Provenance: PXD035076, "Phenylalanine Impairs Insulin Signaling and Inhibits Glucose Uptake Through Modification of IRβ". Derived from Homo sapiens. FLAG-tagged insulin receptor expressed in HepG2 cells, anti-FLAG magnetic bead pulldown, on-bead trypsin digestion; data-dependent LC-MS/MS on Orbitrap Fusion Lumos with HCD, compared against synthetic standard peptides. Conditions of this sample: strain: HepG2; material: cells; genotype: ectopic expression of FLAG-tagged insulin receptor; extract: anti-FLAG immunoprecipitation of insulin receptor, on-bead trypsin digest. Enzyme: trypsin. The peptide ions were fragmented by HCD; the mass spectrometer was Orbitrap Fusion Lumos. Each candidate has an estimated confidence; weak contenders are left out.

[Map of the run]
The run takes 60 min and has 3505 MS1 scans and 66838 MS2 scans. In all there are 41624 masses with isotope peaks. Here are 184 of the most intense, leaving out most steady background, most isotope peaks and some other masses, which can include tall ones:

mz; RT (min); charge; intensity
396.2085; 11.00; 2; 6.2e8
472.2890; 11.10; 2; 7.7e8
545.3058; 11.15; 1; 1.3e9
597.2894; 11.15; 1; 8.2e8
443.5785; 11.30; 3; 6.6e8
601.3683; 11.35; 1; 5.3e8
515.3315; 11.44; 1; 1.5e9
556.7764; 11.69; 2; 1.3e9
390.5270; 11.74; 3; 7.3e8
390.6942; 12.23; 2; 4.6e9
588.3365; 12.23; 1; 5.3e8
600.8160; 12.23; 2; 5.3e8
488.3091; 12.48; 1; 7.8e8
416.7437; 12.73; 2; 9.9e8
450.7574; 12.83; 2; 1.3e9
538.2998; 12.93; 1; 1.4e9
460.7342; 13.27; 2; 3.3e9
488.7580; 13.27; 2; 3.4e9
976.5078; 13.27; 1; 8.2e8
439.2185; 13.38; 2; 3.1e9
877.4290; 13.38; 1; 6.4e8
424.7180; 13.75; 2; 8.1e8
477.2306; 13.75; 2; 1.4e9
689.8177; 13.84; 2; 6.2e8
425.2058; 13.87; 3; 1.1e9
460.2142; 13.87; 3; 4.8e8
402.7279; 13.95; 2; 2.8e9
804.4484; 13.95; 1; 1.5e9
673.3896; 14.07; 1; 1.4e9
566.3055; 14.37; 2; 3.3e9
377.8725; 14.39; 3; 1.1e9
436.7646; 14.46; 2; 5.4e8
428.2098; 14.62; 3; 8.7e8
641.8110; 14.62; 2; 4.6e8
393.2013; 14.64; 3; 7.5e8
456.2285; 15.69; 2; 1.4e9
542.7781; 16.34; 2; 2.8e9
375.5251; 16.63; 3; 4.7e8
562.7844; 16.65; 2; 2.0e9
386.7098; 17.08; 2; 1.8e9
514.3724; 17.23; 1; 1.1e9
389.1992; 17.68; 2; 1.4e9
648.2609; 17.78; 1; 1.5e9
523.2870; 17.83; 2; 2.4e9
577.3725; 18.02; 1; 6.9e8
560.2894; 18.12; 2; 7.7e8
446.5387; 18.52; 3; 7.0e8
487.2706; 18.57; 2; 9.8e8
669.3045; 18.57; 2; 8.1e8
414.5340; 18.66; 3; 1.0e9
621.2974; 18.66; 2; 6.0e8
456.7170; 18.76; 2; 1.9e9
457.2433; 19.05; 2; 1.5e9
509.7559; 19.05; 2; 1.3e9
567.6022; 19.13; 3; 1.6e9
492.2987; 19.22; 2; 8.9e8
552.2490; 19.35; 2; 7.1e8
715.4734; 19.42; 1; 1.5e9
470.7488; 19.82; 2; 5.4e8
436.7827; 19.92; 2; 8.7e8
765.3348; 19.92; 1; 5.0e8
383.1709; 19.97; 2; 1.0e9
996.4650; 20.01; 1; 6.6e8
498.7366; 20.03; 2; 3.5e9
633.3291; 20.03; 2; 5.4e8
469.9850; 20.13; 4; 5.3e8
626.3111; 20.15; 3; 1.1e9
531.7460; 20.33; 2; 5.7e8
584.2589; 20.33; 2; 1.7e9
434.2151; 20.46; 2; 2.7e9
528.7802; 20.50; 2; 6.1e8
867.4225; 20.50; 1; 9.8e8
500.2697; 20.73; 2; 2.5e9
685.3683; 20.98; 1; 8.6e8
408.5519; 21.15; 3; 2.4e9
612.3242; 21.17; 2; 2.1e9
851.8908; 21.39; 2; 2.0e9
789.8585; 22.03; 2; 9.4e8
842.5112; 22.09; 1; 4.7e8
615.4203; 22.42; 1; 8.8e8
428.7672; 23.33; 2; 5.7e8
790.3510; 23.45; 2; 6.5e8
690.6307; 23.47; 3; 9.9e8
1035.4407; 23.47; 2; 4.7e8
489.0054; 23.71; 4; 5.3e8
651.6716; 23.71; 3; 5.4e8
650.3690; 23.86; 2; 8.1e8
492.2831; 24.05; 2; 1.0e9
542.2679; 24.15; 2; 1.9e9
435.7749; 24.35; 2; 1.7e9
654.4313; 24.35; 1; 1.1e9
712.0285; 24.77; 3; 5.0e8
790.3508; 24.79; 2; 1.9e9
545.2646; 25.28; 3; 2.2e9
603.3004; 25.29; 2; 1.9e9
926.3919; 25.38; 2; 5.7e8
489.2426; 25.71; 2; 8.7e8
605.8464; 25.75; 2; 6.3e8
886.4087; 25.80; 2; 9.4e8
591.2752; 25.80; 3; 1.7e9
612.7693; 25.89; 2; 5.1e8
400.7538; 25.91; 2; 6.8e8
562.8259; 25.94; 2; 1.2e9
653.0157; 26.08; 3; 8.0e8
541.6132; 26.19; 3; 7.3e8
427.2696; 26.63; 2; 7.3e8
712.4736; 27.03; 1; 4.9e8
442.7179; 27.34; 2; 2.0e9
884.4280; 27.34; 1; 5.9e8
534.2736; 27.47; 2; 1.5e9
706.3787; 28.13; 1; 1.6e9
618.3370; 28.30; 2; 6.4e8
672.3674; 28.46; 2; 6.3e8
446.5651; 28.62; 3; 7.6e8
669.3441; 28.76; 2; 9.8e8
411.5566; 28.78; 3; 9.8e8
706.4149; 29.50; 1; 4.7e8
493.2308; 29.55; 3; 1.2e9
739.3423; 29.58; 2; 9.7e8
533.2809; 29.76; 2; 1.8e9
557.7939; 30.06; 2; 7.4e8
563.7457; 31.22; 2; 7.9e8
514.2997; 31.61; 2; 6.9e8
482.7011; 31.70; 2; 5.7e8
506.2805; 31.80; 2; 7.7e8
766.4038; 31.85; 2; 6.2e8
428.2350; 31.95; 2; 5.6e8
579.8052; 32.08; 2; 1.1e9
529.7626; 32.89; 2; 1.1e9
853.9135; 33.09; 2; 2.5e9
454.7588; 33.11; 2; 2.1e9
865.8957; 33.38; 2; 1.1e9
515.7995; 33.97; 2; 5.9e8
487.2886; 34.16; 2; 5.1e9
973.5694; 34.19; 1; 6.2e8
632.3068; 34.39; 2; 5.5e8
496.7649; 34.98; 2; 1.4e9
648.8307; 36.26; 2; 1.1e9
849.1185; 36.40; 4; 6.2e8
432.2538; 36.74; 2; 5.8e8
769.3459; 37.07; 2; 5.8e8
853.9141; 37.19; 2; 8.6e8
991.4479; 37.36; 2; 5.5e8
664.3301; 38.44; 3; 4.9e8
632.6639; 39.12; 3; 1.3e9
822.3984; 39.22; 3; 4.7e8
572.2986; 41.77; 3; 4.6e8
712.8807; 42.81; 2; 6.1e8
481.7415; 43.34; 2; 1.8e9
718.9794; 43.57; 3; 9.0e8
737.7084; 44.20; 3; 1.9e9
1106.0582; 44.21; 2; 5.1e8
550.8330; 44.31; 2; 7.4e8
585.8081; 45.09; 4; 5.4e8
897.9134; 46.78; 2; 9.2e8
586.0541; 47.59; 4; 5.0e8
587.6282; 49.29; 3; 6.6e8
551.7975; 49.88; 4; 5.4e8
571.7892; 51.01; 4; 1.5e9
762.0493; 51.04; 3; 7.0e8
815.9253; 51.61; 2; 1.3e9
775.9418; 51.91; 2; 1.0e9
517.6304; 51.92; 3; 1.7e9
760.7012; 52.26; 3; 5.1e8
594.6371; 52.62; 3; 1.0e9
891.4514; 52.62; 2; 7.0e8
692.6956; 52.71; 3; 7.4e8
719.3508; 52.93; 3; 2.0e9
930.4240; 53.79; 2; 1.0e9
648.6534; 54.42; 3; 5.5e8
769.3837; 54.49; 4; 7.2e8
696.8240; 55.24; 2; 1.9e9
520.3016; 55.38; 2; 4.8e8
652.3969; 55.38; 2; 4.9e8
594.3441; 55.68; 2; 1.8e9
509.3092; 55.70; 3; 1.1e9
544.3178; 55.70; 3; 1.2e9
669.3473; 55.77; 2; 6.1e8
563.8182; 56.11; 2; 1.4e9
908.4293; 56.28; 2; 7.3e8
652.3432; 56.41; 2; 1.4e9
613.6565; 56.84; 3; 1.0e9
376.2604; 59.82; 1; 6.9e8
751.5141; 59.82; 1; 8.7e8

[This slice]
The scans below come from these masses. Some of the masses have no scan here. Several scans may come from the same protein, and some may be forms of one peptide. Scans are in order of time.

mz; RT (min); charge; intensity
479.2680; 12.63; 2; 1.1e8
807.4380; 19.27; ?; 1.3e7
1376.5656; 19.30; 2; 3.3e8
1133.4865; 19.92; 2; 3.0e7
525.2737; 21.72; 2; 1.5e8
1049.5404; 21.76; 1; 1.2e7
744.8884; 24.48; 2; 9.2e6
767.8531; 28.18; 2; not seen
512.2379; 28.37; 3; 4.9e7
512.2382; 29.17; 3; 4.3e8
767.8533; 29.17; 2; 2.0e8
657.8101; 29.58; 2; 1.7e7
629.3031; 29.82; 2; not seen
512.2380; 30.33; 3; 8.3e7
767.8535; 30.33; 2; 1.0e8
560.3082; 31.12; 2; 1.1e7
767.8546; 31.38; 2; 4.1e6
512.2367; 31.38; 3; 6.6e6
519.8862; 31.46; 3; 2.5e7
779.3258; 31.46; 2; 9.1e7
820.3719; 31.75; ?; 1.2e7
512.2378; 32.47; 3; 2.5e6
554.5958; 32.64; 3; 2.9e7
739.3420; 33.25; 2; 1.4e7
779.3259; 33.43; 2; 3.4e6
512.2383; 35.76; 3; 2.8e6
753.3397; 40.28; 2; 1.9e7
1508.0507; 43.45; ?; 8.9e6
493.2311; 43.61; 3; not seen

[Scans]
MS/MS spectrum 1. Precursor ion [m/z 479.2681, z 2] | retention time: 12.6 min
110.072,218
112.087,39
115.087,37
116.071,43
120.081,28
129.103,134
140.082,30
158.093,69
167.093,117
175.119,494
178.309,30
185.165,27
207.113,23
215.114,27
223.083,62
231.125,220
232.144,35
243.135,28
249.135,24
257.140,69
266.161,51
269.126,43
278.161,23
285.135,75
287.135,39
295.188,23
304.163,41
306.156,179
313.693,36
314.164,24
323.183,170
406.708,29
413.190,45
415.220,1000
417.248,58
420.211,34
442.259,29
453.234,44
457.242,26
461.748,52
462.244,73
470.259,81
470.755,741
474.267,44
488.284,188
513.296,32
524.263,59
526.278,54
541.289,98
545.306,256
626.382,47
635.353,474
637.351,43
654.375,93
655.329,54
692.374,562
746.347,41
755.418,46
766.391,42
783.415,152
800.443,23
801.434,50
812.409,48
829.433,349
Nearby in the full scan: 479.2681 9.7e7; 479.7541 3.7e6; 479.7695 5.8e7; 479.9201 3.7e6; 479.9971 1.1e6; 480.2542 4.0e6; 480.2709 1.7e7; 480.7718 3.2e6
Ion assignments:
175.119 y1 +R
304.163 y2 +E
417.248 y3 +L
488.284 y4 +A
635.353 y5 +F
829.433 y6 +H[Carbamidomethyl]
415.220 y6^2+
323.183 b2 +KH[Carbamidomethyl]
541.289 b4 +FA
654.375 b5 +L
783.415 b6 +E
158.093 y1-NH3
287.135 y2-NH3
812.409 y6-NH3
406.708 y6-NH3^2+
306.156 b2-NH3
524.263 b4-NH3
637.351 b5-NH3
766.391 b6-NH3
295.188 a2
442.259 a3
513.296 a4
626.382 a5
755.418 a6
470.755 p-NH3^2+
243.135 internal LE
526.278 internal H[Carbamidomethyl]FAL
110.072 H immonium
112.087 R-NH3 immonium
120.081 F immonium
Putative peptide: KH[Carbamidomethyl]FALER (leaning)
Source protein: Insulin receptor (INSR, P06213), if the peptide is right

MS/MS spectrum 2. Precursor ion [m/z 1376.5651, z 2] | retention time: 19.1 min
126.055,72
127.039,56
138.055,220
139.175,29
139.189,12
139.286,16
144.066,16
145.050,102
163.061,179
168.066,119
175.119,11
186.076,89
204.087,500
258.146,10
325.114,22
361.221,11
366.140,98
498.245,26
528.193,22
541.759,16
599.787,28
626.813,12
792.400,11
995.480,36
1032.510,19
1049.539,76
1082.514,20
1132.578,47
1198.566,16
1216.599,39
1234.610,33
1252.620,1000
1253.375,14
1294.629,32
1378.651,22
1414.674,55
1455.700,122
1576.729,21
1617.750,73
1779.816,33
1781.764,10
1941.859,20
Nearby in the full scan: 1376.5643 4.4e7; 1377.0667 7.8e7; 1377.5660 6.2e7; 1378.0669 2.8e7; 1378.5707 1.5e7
Ion assignments:
175.119 y1 +R
361.221 y3 +SV
792.400 y7
258.146 b3 +GLS
138.055 HexNAc fragment oxonium
144.066 HexNAc fragment oxonium
168.066 HexNAc-2H2O oxonium
186.076 HexNAc-H2O oxonium
204.087 HexNAc oxonium
366.140 HexHexNAc oxonium
528.193 Hex2HexNAc oxonium
626.813 Y1^2+
1049.539 Y0
1252.620 Y1
1455.700 Y2
1617.750 Y3
1779.816 Y4
1941.859 Y5
Putative peptide: GLSPGN[Glycan:HexNAc2Hex8]YSVR (fairly confident)
Source protein: Insulin receptor (INSR, P06213)

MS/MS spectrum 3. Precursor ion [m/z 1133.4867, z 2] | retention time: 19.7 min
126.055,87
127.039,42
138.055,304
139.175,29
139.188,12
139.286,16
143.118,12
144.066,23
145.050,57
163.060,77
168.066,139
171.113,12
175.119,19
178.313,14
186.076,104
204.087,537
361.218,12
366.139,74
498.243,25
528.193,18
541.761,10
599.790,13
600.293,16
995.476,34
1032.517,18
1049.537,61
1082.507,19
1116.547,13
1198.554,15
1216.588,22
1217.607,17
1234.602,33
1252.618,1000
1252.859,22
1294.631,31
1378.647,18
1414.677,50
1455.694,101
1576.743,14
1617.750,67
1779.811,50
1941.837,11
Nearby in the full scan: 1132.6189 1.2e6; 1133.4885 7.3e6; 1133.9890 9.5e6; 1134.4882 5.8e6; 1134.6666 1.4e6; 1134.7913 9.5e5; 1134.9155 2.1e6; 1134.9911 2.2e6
Ion assignments:
175.119 y1 +R
361.218 y3 +SV
171.113 b2 +GL
143.118 a2
138.055 HexNAc fragment oxonium
144.066 HexNAc fragment oxonium
168.066 HexNAc-2H2O oxonium
186.076 HexNAc-H2O oxonium
204.087 HexNAc oxonium
366.139 HexHexNAc oxonium
528.193 Hex2HexNAc oxonium
1049.537 Y0
1252.618 Y1
1455.694 Y2
1617.750 Y3
1779.811 Y4
1941.837 Y5
Putative peptide: GLSPGN[Glycan:HexNAc2Hex5]YSVR (fairly confident)
Source protein: Insulin receptor (INSR, P06213)

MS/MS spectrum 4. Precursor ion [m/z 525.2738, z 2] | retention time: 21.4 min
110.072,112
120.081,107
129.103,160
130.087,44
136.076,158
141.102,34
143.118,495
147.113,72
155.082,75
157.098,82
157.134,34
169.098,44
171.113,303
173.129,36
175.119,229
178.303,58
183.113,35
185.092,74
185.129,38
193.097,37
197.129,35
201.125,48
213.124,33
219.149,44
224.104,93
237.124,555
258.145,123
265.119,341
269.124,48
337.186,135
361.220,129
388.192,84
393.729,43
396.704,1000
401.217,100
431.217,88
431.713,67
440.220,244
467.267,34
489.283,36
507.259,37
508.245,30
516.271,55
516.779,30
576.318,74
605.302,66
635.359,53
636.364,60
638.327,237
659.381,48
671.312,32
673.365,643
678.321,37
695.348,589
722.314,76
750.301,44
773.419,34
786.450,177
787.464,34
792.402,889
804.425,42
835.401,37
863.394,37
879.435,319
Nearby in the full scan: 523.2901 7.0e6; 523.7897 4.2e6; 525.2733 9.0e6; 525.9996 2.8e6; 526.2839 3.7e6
Ion assignments:
175.119 y1 +R
361.220 y3 +SV
638.327 y5 +NY
695.348 y6 +G
792.402 y7 +P
396.704 y7^2+
879.435 y8 +S
440.220 y8^2+
171.113 b2 +GL
258.145 b3 +S
507.259 y4-NH3
678.321 y6-NH3
388.192 y7-NH3^2+
431.217 y8-H2O^2+
337.186 b4-H2O
671.312 b7-H2O
143.118 a2
516.271 p-H2O^2+
155.082 internal PG
157.098 internal SP-CO
173.129 internal LS-CO
183.113 internal LS-H2O
185.092 internal SP
201.125 internal LS
269.124 internal PGN
136.076 Y immonium
Putative peptide: GLSPGNYSVR (confident)
Source protein: Insulin receptor (INSR, P06213)

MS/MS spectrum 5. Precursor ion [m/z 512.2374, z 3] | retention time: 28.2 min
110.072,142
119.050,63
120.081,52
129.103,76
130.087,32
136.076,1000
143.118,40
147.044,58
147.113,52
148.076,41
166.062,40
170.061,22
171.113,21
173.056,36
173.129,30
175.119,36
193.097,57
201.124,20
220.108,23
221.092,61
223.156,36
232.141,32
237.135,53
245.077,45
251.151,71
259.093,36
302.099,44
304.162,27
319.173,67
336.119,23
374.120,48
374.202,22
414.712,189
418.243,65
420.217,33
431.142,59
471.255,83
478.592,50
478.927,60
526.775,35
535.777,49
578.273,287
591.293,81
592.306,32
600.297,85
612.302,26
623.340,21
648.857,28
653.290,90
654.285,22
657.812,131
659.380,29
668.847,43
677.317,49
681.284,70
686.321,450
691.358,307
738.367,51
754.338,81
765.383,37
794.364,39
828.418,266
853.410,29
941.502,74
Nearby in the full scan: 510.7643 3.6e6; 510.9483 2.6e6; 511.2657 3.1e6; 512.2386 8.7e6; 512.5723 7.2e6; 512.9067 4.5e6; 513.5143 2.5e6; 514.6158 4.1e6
Ion assignments: no ion series assigned
Putative peptide: none found

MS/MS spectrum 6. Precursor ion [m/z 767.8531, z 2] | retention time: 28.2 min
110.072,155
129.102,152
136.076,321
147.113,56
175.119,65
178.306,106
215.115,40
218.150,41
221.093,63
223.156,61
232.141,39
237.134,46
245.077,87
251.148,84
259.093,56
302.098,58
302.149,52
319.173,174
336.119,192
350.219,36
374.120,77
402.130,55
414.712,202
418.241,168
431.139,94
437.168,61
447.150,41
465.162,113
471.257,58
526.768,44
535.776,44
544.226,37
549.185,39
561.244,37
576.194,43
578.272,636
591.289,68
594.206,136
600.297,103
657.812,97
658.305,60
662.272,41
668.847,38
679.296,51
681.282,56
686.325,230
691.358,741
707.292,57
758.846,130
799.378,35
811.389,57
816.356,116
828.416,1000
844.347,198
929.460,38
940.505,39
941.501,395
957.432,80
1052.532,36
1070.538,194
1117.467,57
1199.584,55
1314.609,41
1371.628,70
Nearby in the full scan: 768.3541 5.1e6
Ion assignments: no ion series assigned
Putative peptide: unassigned

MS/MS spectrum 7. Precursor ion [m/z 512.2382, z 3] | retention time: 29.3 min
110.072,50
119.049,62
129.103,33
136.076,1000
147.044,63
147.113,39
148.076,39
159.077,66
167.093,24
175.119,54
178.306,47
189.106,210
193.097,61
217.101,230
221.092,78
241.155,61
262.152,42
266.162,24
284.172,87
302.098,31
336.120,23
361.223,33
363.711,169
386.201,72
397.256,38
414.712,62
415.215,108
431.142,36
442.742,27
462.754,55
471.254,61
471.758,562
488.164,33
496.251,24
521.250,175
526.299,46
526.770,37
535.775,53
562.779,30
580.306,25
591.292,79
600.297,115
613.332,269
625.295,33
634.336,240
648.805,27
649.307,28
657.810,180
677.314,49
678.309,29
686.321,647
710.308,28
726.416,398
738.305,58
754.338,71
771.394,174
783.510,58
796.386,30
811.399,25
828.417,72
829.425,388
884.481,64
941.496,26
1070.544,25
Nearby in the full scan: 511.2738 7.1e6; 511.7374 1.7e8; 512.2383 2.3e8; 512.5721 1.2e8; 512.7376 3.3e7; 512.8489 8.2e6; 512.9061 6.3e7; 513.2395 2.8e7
Ion assignments:
175.119 y1 +R
262.152 y2 +S
361.223 y3 +V
521.250 y4 +C[Carbamidomethyl]
634.336 y5 +L
771.394 y6 +H
386.201 y6^2+
884.481 y7 +L
442.742 y7^2+
1070.544 y8 +E[Carbamidomethyl]
535.775 y8^2+
600.297 y9^2+ +E
657.810 y10^2+ +D
686.321 y11^2+ +G
221.092 b2 +YG
336.120 b3 +D
526.770 y8-H2O^2+
591.292 y9-H2O^2+
648.805 y10-H2O^2+
677.314 y11-H2O^2+
193.097 a2
302.098 internal GDE
431.142 internal DEE[Carbamidomethyl]
488.164 internal GDEE[Carbamidomethyl]
110.072 H immonium
136.076 Y immonium
649.307 y10-H2O^2+ 13C
Putative peptide: YGDEE[Carbamidomethyl]LHLC[Carbamidomethyl]VSR (tentative); else YGDEELH[Carbamidomethyl]LC[Carbamidomethyl]VSR (doubtful)
Source protein: Insulin receptor (INSR, P06213), if the peptide is right

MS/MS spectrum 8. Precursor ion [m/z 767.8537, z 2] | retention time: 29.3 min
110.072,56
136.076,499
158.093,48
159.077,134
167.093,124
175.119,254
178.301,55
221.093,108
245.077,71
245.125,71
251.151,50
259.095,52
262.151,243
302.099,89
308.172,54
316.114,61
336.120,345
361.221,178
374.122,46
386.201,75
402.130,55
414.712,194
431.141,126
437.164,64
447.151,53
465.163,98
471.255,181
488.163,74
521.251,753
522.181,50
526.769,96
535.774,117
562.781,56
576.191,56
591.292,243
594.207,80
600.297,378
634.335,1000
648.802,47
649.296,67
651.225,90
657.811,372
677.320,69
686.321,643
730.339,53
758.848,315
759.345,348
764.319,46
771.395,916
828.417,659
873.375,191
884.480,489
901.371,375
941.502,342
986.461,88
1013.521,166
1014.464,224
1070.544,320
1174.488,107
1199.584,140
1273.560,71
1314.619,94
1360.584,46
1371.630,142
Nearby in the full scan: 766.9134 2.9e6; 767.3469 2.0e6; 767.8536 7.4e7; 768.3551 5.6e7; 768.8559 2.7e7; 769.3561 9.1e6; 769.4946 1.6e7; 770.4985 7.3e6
Ion assignments:
175.119 y1 +R
262.151 y2 +S
361.221 y3 +V
521.251 y4 +C[Carbamidomethyl]
634.335 y5 +L
828.417 y6 +H[Carbamidomethyl]
414.712 y6^2+
941.502 y7 +L
471.255 y7^2+
1070.544 y8 +E
535.774 y8^2+
1199.584 y9 +E
600.297 y9^2+
1314.619 y10 +D
657.811 y10^2+
1371.630 y11 +G
686.321 y11^2+
221.093 b2 +YG
336.120 b3 +D
465.163 b4 +E
594.207 b5 +E
901.371 b7 +LH[Carbamidomethyl]
1014.464 b8 +L
1174.488 b9 +C[Carbamidomethyl]
1273.560 b10 +V
1360.584 b11 +S
158.093 y1-NH3
245.125 y2-NH3
526.769 y8-H2O^2+
591.292 y9-H2O^2+
648.802 y10-H2O^2+
649.296 y10-NH3^2+
677.320 y11-H2O^2+
447.151 b4-H2O
576.191 b5-H2O
437.164 a4
873.375 a7
986.461 a8
758.848 p-H2O^2+
759.345 p-NH3^2+
245.077 internal DE
259.095 internal EE
302.099 internal GDE
308.172 internal LH[Carbamidomethyl]
374.122 internal DEE
431.141 internal GDEE
110.072 H immonium
136.076 Y immonium
Putative peptide: YGDEELH[Carbamidomethyl]LC[Carbamidomethyl]VSR (leaning)
Source protein: Insulin receptor (INSR, P06213), if the peptide is right

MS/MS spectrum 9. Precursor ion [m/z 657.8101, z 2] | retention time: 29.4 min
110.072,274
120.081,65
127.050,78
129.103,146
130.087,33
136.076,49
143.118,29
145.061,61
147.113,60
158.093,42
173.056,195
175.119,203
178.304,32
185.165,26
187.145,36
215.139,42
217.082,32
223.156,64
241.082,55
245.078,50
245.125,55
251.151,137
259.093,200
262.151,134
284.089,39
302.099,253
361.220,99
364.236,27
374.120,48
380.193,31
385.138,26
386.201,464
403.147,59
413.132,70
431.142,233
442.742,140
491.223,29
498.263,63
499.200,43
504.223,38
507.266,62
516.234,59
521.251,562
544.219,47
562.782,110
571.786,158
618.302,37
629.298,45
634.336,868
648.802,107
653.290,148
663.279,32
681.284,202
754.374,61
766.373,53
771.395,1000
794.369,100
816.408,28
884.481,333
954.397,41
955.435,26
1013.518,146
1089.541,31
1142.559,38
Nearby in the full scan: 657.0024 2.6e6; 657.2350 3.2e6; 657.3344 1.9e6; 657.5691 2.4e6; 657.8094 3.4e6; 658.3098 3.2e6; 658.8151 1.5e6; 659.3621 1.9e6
Ion assignments:
175.119 y1 +R
262.151 y2 +S
361.220 y3 +V
521.251 y4 +C[Carbamidomethyl]
634.336 y5 +L
771.395 y6 +H
386.201 y6^2+
884.481 y7 +L
442.742 y7^2+
1013.518 y8 +E
507.266 y8^2+
1142.559 y9 +E
571.786 y9^2+
629.298 y10^2+ +D
173.056 b2 +GD
302.099 b3 +E
431.142 b4 +E
681.284 b6 +LH
794.369 b7 +L
954.397 b8 +C[Carbamidomethyl]
158.093 y1-NH3
245.125 y2-NH3
504.223 y4-NH3
754.374 y6-NH3
498.263 y8-H2O^2+
562.782 y9-H2O^2+
284.089 b3-H2O
413.132 b4-H2O
663.279 b6-H2O
145.061 a2
403.147 a4
653.290 a6
766.373 a7
648.802 p-H2O^2+
217.082 internal DE-CO
223.156 internal LH-CO
241.082 internal EE-H2O
245.078 internal DE
251.151 internal LH
259.093 internal EE
364.236 internal LHL
374.120 internal DEE
380.193 internal ELH
110.072 H immonium
Putative peptide: GDEELHLC[Carbamidomethyl]VSR (confident)
Source protein: Insulin receptor (INSR, P06213)

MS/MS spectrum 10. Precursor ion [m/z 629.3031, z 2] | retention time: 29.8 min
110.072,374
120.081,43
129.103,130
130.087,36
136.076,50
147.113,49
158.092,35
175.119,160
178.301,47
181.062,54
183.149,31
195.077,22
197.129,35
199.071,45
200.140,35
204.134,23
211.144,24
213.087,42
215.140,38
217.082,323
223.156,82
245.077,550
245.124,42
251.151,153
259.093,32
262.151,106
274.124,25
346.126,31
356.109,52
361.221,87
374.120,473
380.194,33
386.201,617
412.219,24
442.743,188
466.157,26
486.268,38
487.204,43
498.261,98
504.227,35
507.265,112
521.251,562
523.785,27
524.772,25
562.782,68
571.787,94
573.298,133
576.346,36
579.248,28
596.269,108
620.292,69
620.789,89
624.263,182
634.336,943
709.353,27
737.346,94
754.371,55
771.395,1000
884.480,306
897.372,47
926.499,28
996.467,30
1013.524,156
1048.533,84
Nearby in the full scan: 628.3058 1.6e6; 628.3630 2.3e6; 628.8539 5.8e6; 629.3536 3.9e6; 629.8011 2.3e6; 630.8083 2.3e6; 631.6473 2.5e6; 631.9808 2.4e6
Against scan 9, the neutral mass is about 57.01 Da lighter. Recurring here: scan 9's y5, y6, y6^2+, y7, y7^2+, y8, y8^2+ and y9^2+. Moved by the same mass: scan 9's b3 to 245.077 (b2 here), b4 to 374.120 (b3 here), b6 to 624.263 (b5 here), b7 to 737.346 (b6 here), b8 to 897.372 (b7 here).
Ion assignments:
175.119 y1 +R
262.151 y2 +S
361.221 y3 +V
521.251 y4 +C[Carbamidomethyl]
634.336 y5 +L
771.395 y6 +H
386.201 y6^2+
884.480 y7 +L
442.743 y7^2+
1013.524 y8 +E
507.265 y8^2+
571.787 y9^2+ +E
245.077 b2 +DE
374.120 b3 +E
487.204 b4 +L
624.263 b5 +H
737.346 b6 +L
897.372 b7 +C[Carbamidomethyl]
158.092 y1-NH3
245.124 y2-NH3
504.227 y4-NH3
754.371 y6-NH3
498.261 y8-H2O^2+
562.782 y9-H2O^2+
356.109 b3-H2O
217.082 a2
346.126 a3
596.269 a5
709.353 a6
620.292 p-H2O^2+
620.789 p-NH3^2+
223.156 internal LH-CO
251.151 internal LH
259.093 internal EE
274.124 internal LC[Carbamidomethyl]
380.194 internal ELH
110.072 H immonium
Putative peptide: DEELHLC[Carbamidomethyl]VSR (confident)
Source protein: Insulin receptor (INSR, P06213)

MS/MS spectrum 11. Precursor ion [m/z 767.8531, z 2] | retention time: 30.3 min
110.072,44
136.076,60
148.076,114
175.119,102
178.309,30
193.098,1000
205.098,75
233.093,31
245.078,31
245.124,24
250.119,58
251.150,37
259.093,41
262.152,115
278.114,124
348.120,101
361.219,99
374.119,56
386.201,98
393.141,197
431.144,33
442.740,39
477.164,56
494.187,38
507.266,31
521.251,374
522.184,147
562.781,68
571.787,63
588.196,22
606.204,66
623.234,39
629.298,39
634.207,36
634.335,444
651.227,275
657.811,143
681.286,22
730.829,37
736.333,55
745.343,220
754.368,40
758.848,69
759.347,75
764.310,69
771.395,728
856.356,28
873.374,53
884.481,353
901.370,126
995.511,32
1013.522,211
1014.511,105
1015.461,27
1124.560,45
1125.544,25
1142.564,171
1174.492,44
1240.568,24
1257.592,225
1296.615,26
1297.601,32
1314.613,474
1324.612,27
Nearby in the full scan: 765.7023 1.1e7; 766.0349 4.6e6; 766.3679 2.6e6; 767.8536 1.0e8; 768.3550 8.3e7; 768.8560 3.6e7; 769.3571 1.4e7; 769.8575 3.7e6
Against scan 9, the neutral mass is about 220.09 Da heavier. Recurring here: that scan's y6^2+, y7, y7^2+, y8, y8^2+, y9, y9^2+ and y10^2+. Moved by the same mass: that scan's b2 to 393.141 (b3 here), b3 to 522.184 (b4 here), b4 to 651.227 (b5 here), b6 to 901.370 (b7 here), b8 to 1174.492 (b9 here).
Ion assignments:
175.119 y1 +R
262.152 y2 +S
361.219 y3 +V
521.251 y4 +C[Carbamidomethyl]
634.335 y5 +L
771.395 y6 +H
386.201 y6^2+
884.481 y7 +L
442.740 y7^2+
1013.522 y8 +E
507.266 y8^2+
1142.564 y9 +E
571.787 y9^2+
1257.592 y10 +D
629.298 y10^2+
1314.613 y11 +G
657.811 y11^2+
278.114 b2 +[Carbamidomethyl]-YG
393.141 b3 +D
522.184 b4 +E
651.227 b5 +E
764.310 b6 +L
901.370 b7 +H
1174.492 b9 +LC[Carbamidomethyl]
245.124 y2-NH3
754.368 y6-NH3
995.511 y8-H2O
1124.560 y9-H2O
1125.544 y9-NH3
562.781 y9-H2O^2+
1240.568 y10-NH3
193.098 a1
250.119 a2
494.187 a4
623.234 a5
873.374 a7
758.848 p-H2O^2+
245.078 internal DE
251.150 internal LH
259.093 internal EE
374.119 internal DEE
431.144 internal GDEE
110.072 H immonium
136.076 Y immonium
759.347 p-H2O^2+ 13C
Putative peptide: [Carbamidomethyl]-YGDEELHLC[Carbamidomethyl]VSR (fairly confident)
Source protein: Insulin receptor (INSR, P06213)

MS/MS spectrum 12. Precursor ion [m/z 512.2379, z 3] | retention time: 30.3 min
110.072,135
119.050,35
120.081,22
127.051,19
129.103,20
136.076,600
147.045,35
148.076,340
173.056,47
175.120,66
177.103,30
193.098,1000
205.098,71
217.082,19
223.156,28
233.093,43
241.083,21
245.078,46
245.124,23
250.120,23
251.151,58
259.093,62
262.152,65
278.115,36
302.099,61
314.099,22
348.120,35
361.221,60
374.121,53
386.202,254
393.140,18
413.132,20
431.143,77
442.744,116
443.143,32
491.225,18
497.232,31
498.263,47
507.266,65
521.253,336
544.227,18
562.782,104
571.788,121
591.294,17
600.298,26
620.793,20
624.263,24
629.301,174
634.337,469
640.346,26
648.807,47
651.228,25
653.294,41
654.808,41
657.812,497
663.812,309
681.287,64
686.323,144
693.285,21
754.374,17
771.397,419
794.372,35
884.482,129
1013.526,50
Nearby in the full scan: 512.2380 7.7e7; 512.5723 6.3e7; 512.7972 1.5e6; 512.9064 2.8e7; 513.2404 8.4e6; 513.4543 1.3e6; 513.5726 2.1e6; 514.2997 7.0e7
The same neutral mass as scan 11, at another charge and at about the same time. Recurring here: that scan's y6^2+, y7, y7^2+, y8, y8^2+, y9^2+, y10^2+ and y11^2+.
Ion assignments:
175.120 y1 +R
262.152 y2 +S
361.221 y3 +V
521.253 y4 +C[Carbamidomethyl]
634.337 y5 +L
771.397 y6 +H
386.202 y6^2+
884.482 y7 +L
442.744 y7^2+
1013.526 y8 +E
507.266 y8^2+
571.788 y9^2+ +E
629.301 y10^2+ +D
657.812 y11^2+ +G
278.115 b2 +[Carbamidomethyl]-YG
393.140 b3 +D
651.228 b5 +EE
245.124 y2-NH3
754.374 y6-NH3
498.263 y8-H2O^2+
562.782 y9-H2O^2+
620.793 y10-NH3^2+
648.807 y11-H2O^2+
193.098 a1
250.120 a2
173.056 internal GD
217.082 internal DE-CO
223.156 internal LH-CO
241.083 internal EE-H2O
245.078 internal DE
251.151 internal LH
259.093 internal EE
302.099 internal GDE
374.121 internal DEE
431.143 internal GDEE
110.072 H immonium
136.076 Y immonium
Putative peptide: [Carbamidomethyl]-YGDEELHLC[Carbamidomethyl]VSR (tentative); else YGD[Carbamidomethyl]EELHLC[Carbamidomethyl]VSR (doubtful)
Source protein: Insulin receptor (INSR, P06213), if the peptide is right

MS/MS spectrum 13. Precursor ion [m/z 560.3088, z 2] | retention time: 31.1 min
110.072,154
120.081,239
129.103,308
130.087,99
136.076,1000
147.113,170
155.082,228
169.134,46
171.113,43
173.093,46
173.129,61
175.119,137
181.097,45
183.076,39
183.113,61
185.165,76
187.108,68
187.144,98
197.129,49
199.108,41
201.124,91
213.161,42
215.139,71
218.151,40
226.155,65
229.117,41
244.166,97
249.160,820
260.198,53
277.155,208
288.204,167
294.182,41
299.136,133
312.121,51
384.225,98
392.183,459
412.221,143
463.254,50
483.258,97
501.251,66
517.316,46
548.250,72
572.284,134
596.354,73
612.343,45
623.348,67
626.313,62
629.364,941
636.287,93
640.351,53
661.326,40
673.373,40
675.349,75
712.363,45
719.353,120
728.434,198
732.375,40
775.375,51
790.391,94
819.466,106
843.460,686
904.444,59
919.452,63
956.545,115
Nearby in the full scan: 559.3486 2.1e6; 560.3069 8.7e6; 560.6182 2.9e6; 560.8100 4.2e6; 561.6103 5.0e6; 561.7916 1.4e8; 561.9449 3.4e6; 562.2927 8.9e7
Ion assignments:
147.113 y1 +K
218.151 y2 +A
629.364 y6
728.434 y7 +V
843.460 y8 +D
956.545 y9 +L
277.155 b2 +YL
392.183 b3 +D
129.103 y1-H2O
130.087 y1-NH3
201.124 y2-NH3
612.343 y6-NH3
249.160 a2
169.134 internal VP-CO
197.129 internal VP
229.117 internal LD
299.136 internal PSN
412.221 internal PSNI
483.258 internal PSNIA
136.076 Y immonium
Putative peptide: YLDVPSNIAK (confident)
Source protein: Insulin receptor (INSR, P06213)

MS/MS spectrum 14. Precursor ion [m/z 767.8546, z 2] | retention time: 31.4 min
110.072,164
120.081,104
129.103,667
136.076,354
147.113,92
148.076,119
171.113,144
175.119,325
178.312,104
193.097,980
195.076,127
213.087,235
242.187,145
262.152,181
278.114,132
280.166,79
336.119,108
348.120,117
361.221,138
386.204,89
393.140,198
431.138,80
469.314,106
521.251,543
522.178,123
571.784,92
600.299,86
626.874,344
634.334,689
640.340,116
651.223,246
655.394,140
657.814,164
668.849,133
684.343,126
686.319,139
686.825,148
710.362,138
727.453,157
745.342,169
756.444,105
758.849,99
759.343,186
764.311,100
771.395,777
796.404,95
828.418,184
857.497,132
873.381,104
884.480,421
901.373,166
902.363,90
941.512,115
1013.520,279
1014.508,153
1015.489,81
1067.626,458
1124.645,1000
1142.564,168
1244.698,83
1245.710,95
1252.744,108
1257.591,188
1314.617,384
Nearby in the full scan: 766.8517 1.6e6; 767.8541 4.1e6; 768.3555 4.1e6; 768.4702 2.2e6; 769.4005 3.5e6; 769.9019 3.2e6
The same precursor as scan 11. The peaks in common include scan 11's y6^2+, y7, y8, y9, y9^2+, y10, y11 and y11^2+.
Ion assignments:
175.119 y1 +R
262.152 y2 +S
361.221 y3 +V
521.251 y4 +C[Carbamidomethyl]
634.334 y5 +L
771.395 y6 +H
386.204 y6^2+
884.480 y7 +L
1013.520 y8 +E
1142.564 y9 +E
571.784 y9^2+
1257.591 y10 +D
1314.617 y11 +G
657.814 y11^2+
278.114 b2 +[Carbamidomethyl]-YG
393.140 b3 +D
522.178 b4 +E
651.223 b5 +E
764.311 b6 +L
901.373 b7 +H
193.097 a1
873.381 a7
758.849 p-H2O^2+
759.343 p-NH3^2+
110.072 H immonium
136.076 Y immonium
Putative peptide: [Carbamidomethyl]-YGDEELHLC[Carbamidomethyl]VSR (fairly confident)
Source protein: Insulin receptor (INSR, P06213)

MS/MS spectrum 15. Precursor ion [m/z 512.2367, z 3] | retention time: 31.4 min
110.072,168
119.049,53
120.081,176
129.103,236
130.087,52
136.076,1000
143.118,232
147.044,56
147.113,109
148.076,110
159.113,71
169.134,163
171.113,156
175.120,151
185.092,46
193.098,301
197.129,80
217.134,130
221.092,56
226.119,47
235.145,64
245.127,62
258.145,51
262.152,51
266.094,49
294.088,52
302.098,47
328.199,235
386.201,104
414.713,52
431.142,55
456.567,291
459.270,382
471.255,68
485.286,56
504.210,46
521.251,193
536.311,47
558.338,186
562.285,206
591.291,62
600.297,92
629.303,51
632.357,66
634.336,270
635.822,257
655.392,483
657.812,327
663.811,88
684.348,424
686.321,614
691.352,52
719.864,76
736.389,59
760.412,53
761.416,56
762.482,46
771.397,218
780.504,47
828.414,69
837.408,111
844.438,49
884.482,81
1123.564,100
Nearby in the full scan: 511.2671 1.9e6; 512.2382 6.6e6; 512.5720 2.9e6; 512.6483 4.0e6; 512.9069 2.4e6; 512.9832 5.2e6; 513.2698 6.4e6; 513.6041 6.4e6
Ion assignments:
175.120 y1 +R
262.152 y2 +S
521.251 y4 +C[Carbamidomethyl]V
634.336 y5 +L
771.397 y6 +H
386.201 y6^2+
884.482 y7 +L
600.297 y9^2+ +EE[Carbamidomethyl]
657.812 y10^2+ +D
686.321 y11^2+ +G
221.092 b2 +YG
245.127 y2-NH3
591.291 y9-H2O^2+
193.098 a2
302.098 internal GDE
431.142 internal DEE[Carbamidomethyl]
110.072 H immonium
136.076 Y immonium
Putative peptide: YGDEE[Carbamidomethyl]LHLC[Carbamidomethyl]VSR (doubtful); else YGDE[Carbamidomethyl]ELHLC[Carbamidomethyl]VSR (doubtful); else YGDEELH[Carbamidomethyl]LC[Carbamidomethyl]VSR (doubtful)
Source protein: Insulin receptor (INSR, P06213), if the peptide is right

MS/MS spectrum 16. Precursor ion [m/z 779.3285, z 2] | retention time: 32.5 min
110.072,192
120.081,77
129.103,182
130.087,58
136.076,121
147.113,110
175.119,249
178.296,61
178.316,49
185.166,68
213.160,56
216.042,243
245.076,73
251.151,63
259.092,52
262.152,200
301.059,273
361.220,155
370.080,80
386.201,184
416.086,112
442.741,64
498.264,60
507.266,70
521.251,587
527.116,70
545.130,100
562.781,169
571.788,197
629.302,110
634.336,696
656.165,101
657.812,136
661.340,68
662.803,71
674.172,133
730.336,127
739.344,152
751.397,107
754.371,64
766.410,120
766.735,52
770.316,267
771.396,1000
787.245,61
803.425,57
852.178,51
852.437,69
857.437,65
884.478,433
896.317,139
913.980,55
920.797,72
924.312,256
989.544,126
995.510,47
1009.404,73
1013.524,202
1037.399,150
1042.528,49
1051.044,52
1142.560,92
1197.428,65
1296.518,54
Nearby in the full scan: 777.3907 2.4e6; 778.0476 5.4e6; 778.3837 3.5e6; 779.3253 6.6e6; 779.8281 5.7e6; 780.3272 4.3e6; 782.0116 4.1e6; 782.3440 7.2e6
Against scan 14, the neutral mass is about 22.95 Da heavier. The peaks in common include that scan's y5, y6, y6^2+, y7, y8, y9, y9^2+ and y11^2+. Moved by the same mass: that scan's b2 to 301.059, b3 to 416.086, b4 to 545.130, b5 to 674.172, b7 to 924.312.
Ion assignments:
175.119 y1 +R
262.152 y2 +S
361.220 y3 +V
521.251 y4 +C[Carbamidomethyl]
634.336 y5 +L
771.396 y6 +H
386.201 y6^2+
884.478 y7 +L
442.741 y7^2+
1013.524 y8 +E
507.266 y8^2+
1142.560 y9 +E
571.788 y9^2+
629.302 y10^2+ +D
657.812 y11^2+ +G
301.059 b2 +Y[Phospho]G
416.086 b3 +D
545.130 b4 +E
674.172 b5 +E
924.312 b7 +LH
1037.399 b8 +L
1197.428 b9 +C[Carbamidomethyl]
754.371 y6-NH3
995.510 y8-H2O
498.264 y8-H2O^2+
562.781 y9-H2O^2+
527.116 b4-H2O
656.165 b5-H2O
216.042 a1
896.317 a7
1009.404 a8
730.336 p-H3PO4^2+
770.316 p-H2O^2+
245.076 internal DE
251.151 internal LH
259.092 internal EE
110.072 H immonium
136.076 Y immonium
Putative peptide: Y[Phospho]GDEELHLC[Carbamidomethyl]VSR (confident)
Source protein: Insulin receptor (INSR, P06213)

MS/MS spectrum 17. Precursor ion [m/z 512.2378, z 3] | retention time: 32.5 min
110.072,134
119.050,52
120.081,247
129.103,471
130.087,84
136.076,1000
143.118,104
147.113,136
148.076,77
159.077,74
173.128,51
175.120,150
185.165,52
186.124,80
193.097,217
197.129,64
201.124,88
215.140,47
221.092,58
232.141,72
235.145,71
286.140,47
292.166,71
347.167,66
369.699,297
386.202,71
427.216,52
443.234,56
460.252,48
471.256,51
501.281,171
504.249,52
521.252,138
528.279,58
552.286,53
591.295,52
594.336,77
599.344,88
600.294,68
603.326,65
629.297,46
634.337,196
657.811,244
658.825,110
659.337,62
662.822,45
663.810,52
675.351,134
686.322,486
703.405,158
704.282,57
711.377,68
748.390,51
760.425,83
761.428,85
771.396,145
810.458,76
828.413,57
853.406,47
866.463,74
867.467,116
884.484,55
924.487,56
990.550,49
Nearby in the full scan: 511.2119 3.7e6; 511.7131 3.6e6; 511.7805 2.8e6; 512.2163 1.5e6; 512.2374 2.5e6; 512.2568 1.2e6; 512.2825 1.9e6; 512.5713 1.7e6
Ion assignments:
175.120 y1 +R
521.252 y4 +C[Carbamidomethyl]VS
634.337 y5 +L
771.396 y6 +H
386.202 y6^2+
884.484 y7 +L
600.294 y9^2+ +EE[Carbamidomethyl]
657.811 y10^2+ +D
686.322 y11^2+ +G
221.092 b2 +YG
866.463 y7-H2O
591.295 y9-H2O^2+
193.097 a2
110.072 H immonium
136.076 Y immonium
Putative peptide: YGDEE[Carbamidomethyl]LHLC[Carbamidomethyl]VSR (doubtful); else YGDE[Carbamidomethyl]ELHLC[Carbamidomethyl]VSR (doubtful); else YGD[Carbamidomethyl]EELHLC[Carbamidomethyl]VSR (doubtful)
Source protein: Insulin receptor (INSR, P06213), if the peptide is right

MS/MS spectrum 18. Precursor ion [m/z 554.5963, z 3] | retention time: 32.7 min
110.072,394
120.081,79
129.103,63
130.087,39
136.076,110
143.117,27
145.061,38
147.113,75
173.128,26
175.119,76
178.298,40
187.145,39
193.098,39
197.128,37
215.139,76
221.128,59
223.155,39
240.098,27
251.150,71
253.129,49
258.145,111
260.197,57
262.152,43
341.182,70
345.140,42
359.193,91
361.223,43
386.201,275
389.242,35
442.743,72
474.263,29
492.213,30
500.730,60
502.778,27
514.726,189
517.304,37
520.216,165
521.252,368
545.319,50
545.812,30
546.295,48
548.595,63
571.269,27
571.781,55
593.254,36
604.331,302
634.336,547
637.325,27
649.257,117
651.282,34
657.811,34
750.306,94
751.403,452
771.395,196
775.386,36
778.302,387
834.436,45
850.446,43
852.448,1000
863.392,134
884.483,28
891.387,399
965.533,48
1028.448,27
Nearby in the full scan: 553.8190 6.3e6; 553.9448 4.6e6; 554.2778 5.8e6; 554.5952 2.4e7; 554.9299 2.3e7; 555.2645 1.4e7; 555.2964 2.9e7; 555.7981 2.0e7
Relative to scan 14, the neutral mass is about 127.07 Da heavier. Recurring here: that scan's y3, y4, y5, y6, y6^2+, y7, y9^2+ and y11^2+. Shifted by that mass: that scan's b3 to 520.216 (b4 here), b4 to 649.257 (b5 here), b5 to 778.302 (b6 here), b6 to 891.387 (b7 here), b7 to 1028.448 (b8 here).
Ion assignments:
175.119 y1 +R
262.152 y2 +S
361.223 y3 +V
521.252 y4 +C[Carbamidomethyl]
634.336 y5 +L
771.395 y6 +H
386.201 y6^2+
884.483 y7 +L
442.743 y7^2+
571.781 y9^2+ +EE
657.811 y11^2+ +GD
520.216 b4
649.257 b5 +E
778.302 b6 +E
891.387 b7 +L
1028.448 b8 +H
514.726 b8^2+
571.269 b9^2+ +L
651.282 b10^2+ +C[Carbamidomethyl]
750.306 a6
863.392 a7
548.595 p-H2O^3+
223.155 internal LH-CO
251.150 internal LH
110.072 H immonium
136.076 Y immonium
Putative peptide: [Formyl]-RYGDEELHLC[Carbamidomethyl]VSR (leaning)
Source protein: Insulin receptor (INSR, P06213), if the peptide is right

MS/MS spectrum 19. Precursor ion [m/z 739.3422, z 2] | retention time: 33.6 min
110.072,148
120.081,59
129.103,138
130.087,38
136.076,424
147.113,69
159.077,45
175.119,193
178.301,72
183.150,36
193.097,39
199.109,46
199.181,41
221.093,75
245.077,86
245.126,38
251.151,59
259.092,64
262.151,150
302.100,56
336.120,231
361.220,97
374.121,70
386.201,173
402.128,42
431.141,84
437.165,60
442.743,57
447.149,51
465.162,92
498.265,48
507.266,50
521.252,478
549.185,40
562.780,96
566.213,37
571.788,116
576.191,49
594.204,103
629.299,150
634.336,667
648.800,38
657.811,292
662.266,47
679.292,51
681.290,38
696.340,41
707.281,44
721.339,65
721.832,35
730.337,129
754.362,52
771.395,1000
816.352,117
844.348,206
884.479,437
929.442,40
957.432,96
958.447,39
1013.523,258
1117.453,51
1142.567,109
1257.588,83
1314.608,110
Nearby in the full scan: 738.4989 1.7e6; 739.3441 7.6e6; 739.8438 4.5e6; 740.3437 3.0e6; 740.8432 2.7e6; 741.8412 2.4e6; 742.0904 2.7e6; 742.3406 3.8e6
Relative to scan 11, the neutral mass is about 57.02 Da lighter. Recurring here: that scan's y8, y8^2+, y9, y9^2+, y10, y10^2+, y11 and y11^2+. Shifted by that mass: that scan's b2 to 221.093, b3 to 336.120, b4 to 465.162, b5 to 594.204, b7 to 844.348.
Ion assignments:
175.119 y1 +R
262.151 y2 +S
361.220 y3 +V
521.252 y4 +C[Carbamidomethyl]
634.336 y5 +L
771.395 y6 +H
386.201 y6^2+
884.479 y7 +L
442.743 y7^2+
1013.523 y8 +E
507.266 y8^2+
1142.567 y9 +E
571.788 y9^2+
1257.588 y10 +D
629.299 y10^2+
1314.608 y11 +G
657.811 y11^2+
221.093 b2 +YG
336.120 b3 +D
465.162 b4 +E
594.204 b5 +E
844.348 b7 +LH
957.432 b8 +L
245.126 y2-NH3
754.362 y6-NH3
562.780 y9-H2O^2+
648.800 y11-H2O^2+
447.149 b4-H2O
576.191 b5-H2O
193.097 a2
437.165 a4
566.213 a5
816.352 a7
929.442 a8
730.337 p-H2O^2+
245.077 internal DE
251.151 internal LH
259.092 internal EE
302.100 internal GDE
374.121 internal DEE
431.141 internal GDEE
110.072 H immonium
136.076 Y immonium
Putative peptide: YGDEELHLC[Carbamidomethyl]VSR (confident)
Source protein: Insulin receptor (INSR, P06213)

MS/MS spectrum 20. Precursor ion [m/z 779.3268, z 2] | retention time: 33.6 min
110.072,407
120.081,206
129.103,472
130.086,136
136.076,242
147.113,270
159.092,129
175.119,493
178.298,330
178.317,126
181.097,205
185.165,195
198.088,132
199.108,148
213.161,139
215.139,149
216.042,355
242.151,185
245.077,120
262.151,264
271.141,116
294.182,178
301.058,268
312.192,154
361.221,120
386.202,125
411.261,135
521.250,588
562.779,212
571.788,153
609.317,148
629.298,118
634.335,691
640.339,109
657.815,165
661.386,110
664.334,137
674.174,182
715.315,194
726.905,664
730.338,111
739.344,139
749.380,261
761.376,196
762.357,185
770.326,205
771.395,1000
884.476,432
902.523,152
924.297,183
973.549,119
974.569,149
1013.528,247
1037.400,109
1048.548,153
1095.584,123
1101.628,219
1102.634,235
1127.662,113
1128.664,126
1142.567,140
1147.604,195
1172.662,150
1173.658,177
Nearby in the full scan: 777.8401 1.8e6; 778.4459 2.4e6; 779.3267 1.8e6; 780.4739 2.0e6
Same precursor as scan 16. The peaks in common include that scan's y6, y6^2+, y7, y8, y9, y9^2+, y10^2+ and y11^2+.
Ion assignments:
175.119 y1 +R
262.151 y2 +S
361.221 y3 +V
521.250 y4 +C[Carbamidomethyl]
634.335 y5 +L
771.395 y6 +H
386.202 y6^2+
884.476 y7 +L
1013.528 y8 +E
1142.567 y9 +E
571.788 y9^2+
629.298 y10^2+ +D
657.815 y11^2+ +G
301.058 b2 +Y[Phospho]G
674.174 b5 +DEE
1037.400 b8 +LHL
562.779 y9-H2O^2+
216.042 a1
730.338 p-H3PO4^2+
770.326 p-H2O^2+
245.077 internal DE
110.072 H immonium
136.076 Y immonium
Putative peptide: Y[Phospho]GDEELHLC[Carbamidomethyl]VSR (confident)
Source protein: Insulin receptor (INSR, P06213)

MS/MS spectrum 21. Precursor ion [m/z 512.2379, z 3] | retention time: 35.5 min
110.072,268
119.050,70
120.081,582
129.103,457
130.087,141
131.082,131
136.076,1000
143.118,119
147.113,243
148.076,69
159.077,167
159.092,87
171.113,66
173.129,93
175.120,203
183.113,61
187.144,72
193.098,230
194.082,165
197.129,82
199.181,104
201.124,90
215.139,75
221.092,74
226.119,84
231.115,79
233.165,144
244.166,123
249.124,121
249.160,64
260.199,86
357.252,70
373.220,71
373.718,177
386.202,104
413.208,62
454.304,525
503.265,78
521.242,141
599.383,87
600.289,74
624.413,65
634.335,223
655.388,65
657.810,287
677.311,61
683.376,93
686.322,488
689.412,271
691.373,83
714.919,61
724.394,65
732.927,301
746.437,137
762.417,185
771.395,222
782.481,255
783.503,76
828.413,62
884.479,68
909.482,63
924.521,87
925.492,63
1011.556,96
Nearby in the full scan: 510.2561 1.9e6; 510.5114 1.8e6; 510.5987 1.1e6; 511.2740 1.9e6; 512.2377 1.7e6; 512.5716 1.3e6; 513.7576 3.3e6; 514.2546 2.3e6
Ion assignments:
175.120 y1 +R
634.335 y5
771.395 y6 +H
386.202 y6^2+
884.479 y7 +L
657.810 y10^2+ +DEE[Carbamidomethyl]
686.322 y11^2+ +G
221.092 b2 +YG
677.311 y11-H2O^2+
193.098 a2
110.072 H immonium
136.076 Y immonium
Putative peptide: YGDEE[Carbamidomethyl]LHLC[Carbamidomethyl]VSR (doubtful); else YGDE[Carbamidomethyl]ELHLC[Carbamidomethyl]VSR (doubtful); else YGD[Carbamidomethyl]EELHLC[Carbamidomethyl]VSR (doubtful)
Source protein: Insulin receptor (INSR, P06213), if the peptide is right

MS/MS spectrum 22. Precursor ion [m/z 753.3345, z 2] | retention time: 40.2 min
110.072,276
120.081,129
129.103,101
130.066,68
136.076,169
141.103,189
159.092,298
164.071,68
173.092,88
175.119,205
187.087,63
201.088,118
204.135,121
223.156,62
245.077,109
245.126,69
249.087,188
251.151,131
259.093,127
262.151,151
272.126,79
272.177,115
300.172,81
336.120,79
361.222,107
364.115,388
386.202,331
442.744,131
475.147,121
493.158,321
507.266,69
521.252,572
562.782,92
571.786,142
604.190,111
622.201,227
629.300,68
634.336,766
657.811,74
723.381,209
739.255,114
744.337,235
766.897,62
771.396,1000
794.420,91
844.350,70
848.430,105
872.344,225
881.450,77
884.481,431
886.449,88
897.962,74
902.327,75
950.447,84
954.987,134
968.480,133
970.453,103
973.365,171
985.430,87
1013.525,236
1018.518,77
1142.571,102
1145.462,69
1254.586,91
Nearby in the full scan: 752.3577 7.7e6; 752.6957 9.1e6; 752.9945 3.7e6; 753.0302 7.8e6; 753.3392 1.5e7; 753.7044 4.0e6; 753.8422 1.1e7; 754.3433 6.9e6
Against scan 19, the neutral mass is about 27.98 Da heavier. The peaks in common include that scan's y7, y7^2+, y8, y8^2+, y9, y9^2+, y10^2+ and y11^2+. Shifted by that mass: scan 19's b4 to 493.158, b5 to 622.201, b7 to 872.344, b8 to 985.430.
Ion assignments:
175.119 y1 +R
262.151 y2 +S
361.222 y3 +V
521.252 y4 +C[Carbamidomethyl]
634.336 y5 +L
771.396 y6 +H
386.202 y6^2+
884.481 y7 +L
442.744 y7^2+
1013.525 y8 +E
507.266 y8^2+
1142.571 y9 +E
571.786 y9^2+
629.300 y10^2+ +D
657.811 y11^2+ +G
249.087 b2 +[Formyl]-YG
364.115 b3 +D
493.158 b4 +E
622.201 b5 +E
872.344 b7 +LH
985.430 b8 +L
1145.462 b9 +C[Carbamidomethyl]
245.126 y2-NH3
562.782 y9-H2O^2+
475.147 b4-H2O
604.190 b5-H2O
164.071 a1
336.120 a3
844.350 a7
744.337 p-H2O^2+
223.156 internal LH-CO
245.077 internal DE
251.151 internal LH
259.093 internal EE
110.072 H immonium
136.076 Y immonium
Putative peptide: [Formyl]-YGDEELHLC[Carbamidomethyl]VSR (fairly confident)
Source protein: Insulin receptor (INSR, P06213)

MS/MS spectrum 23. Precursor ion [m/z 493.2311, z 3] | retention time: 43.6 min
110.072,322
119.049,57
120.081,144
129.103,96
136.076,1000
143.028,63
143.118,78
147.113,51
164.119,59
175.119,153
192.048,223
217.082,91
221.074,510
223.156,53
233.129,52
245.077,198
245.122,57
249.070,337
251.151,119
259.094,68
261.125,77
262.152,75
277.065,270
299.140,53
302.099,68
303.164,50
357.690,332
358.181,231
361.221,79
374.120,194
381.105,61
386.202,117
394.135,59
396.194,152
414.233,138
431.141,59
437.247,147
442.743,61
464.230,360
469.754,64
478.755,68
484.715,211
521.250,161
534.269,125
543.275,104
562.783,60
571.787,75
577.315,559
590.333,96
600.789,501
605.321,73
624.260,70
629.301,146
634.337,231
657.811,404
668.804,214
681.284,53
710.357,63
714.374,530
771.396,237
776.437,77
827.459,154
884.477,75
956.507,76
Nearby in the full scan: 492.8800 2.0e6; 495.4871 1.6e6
Same neutral mass as scan 19, at another charge, but 10 min later. Recurring here: that scan's y5, y6, y6^2+, y7, y7^2+, y9^2+, y10^2+ and y11^2+.
Ion assignments:
175.119 y1 +R
262.152 y2 +S
361.221 y3 +V
521.250 y4 +C[Carbamidomethyl]
634.337 y5 +L
771.396 y6 +H
386.202 y6^2+
884.477 y7 +L
442.743 y7^2+
571.787 y9^2+ +EE
629.301 y10^2+ +D
657.811 y11^2+ +G
245.122 y2-NH3
562.783 y9-H2O^2+
302.099 internal GDE
374.120 internal DEE
431.141 internal GDEE
110.072 H immonium
136.076 Y immonium
Putative peptide: YGDEELHLC[Carbamidomethyl]VSR (confident)
Source protein: Insulin receptor (INSR, P06213)

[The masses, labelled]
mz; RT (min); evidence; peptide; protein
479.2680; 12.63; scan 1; KH[Carbamidomethyl]FALER (uncertain); INSR, if the peptide is right
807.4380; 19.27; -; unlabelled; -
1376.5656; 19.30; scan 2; GLSPGN[Glycan:HexNAc2Hex8]YSVR; INSR
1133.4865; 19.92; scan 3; GLSPGN[Glycan:HexNAc2Hex5]YSVR; INSR
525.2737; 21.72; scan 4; GLSPGNYSVR; INSR
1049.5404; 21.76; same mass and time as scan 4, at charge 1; GLSPGNYSVR; INSR
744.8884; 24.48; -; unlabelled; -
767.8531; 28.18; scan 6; unlabelled; -
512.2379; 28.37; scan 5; unlabelled; -
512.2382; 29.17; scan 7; YGDEE[Carbamidomethyl]LHLC[Carbamidomethyl]VSR (only a guess); INSR, if the peptide is right
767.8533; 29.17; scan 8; YGDEELH[Carbamidomethyl]LC[Carbamidomethyl]VSR (uncertain); INSR, if the peptide is right
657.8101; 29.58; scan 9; GDEELHLC[Carbamidomethyl]VSR; INSR
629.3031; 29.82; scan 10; DEELHLC[Carbamidomethyl]VSR; INSR
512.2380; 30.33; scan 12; [Carbamidomethyl]-YGDEELHLC[Carbamidomethyl]VSR (uncertain); INSR, if the peptide is right
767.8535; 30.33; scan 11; [Carbamidomethyl]-YGDEELHLC[Carbamidomethyl]VSR; INSR
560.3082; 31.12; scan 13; YLDVPSNIAK; INSR
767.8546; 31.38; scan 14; [Carbamidomethyl]-YGDEELHLC[Carbamidomethyl]VSR; INSR
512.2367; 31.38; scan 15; YGDEE[Carbamidomethyl]LHLC[Carbamidomethyl]VSR (only a guess); INSR, if the peptide is right
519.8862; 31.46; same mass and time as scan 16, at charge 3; Y[Phospho]GDEELHLC[Carbamidomethyl]VSR; INSR
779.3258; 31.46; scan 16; Y[Phospho]GDEELHLC[Carbamidomethyl]VSR; INSR
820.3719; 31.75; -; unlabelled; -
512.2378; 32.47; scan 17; YGDEE[Carbamidomethyl]LHLC[Carbamidomethyl]VSR (only a guess); INSR, if the peptide is right
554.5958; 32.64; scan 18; [Formyl]-RYGDEELHLC[Carbamidomethyl]VSR (uncertain); INSR, if the peptide is right
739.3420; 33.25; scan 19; YGDEELHLC[Carbamidomethyl]VSR; INSR
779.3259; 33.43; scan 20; Y[Phospho]GDEELHLC[Carbamidomethyl]VSR; INSR
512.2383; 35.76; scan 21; YGDEE[Carbamidomethyl]LHLC[Carbamidomethyl]VSR (only a guess); INSR, if the peptide is right
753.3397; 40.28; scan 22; [Formyl]-YGDEELHLC[Carbamidomethyl]VSR; INSR
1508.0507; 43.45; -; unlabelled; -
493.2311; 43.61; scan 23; YGDEELHLC[Carbamidomethyl]VSR; INSR

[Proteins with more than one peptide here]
- Scans 2, 3, 4, 9, 10, 11, 13, 14, 16, 19, 20, 22 and 23: 5 peptides of Insulin receptor (INSR, P06213). These scans cover residues 891-902, 915-924 and 947-956 of its 1382 residues. Scans 1, 7, 8, 12, 15, 17, 18 and 21 may belong here too.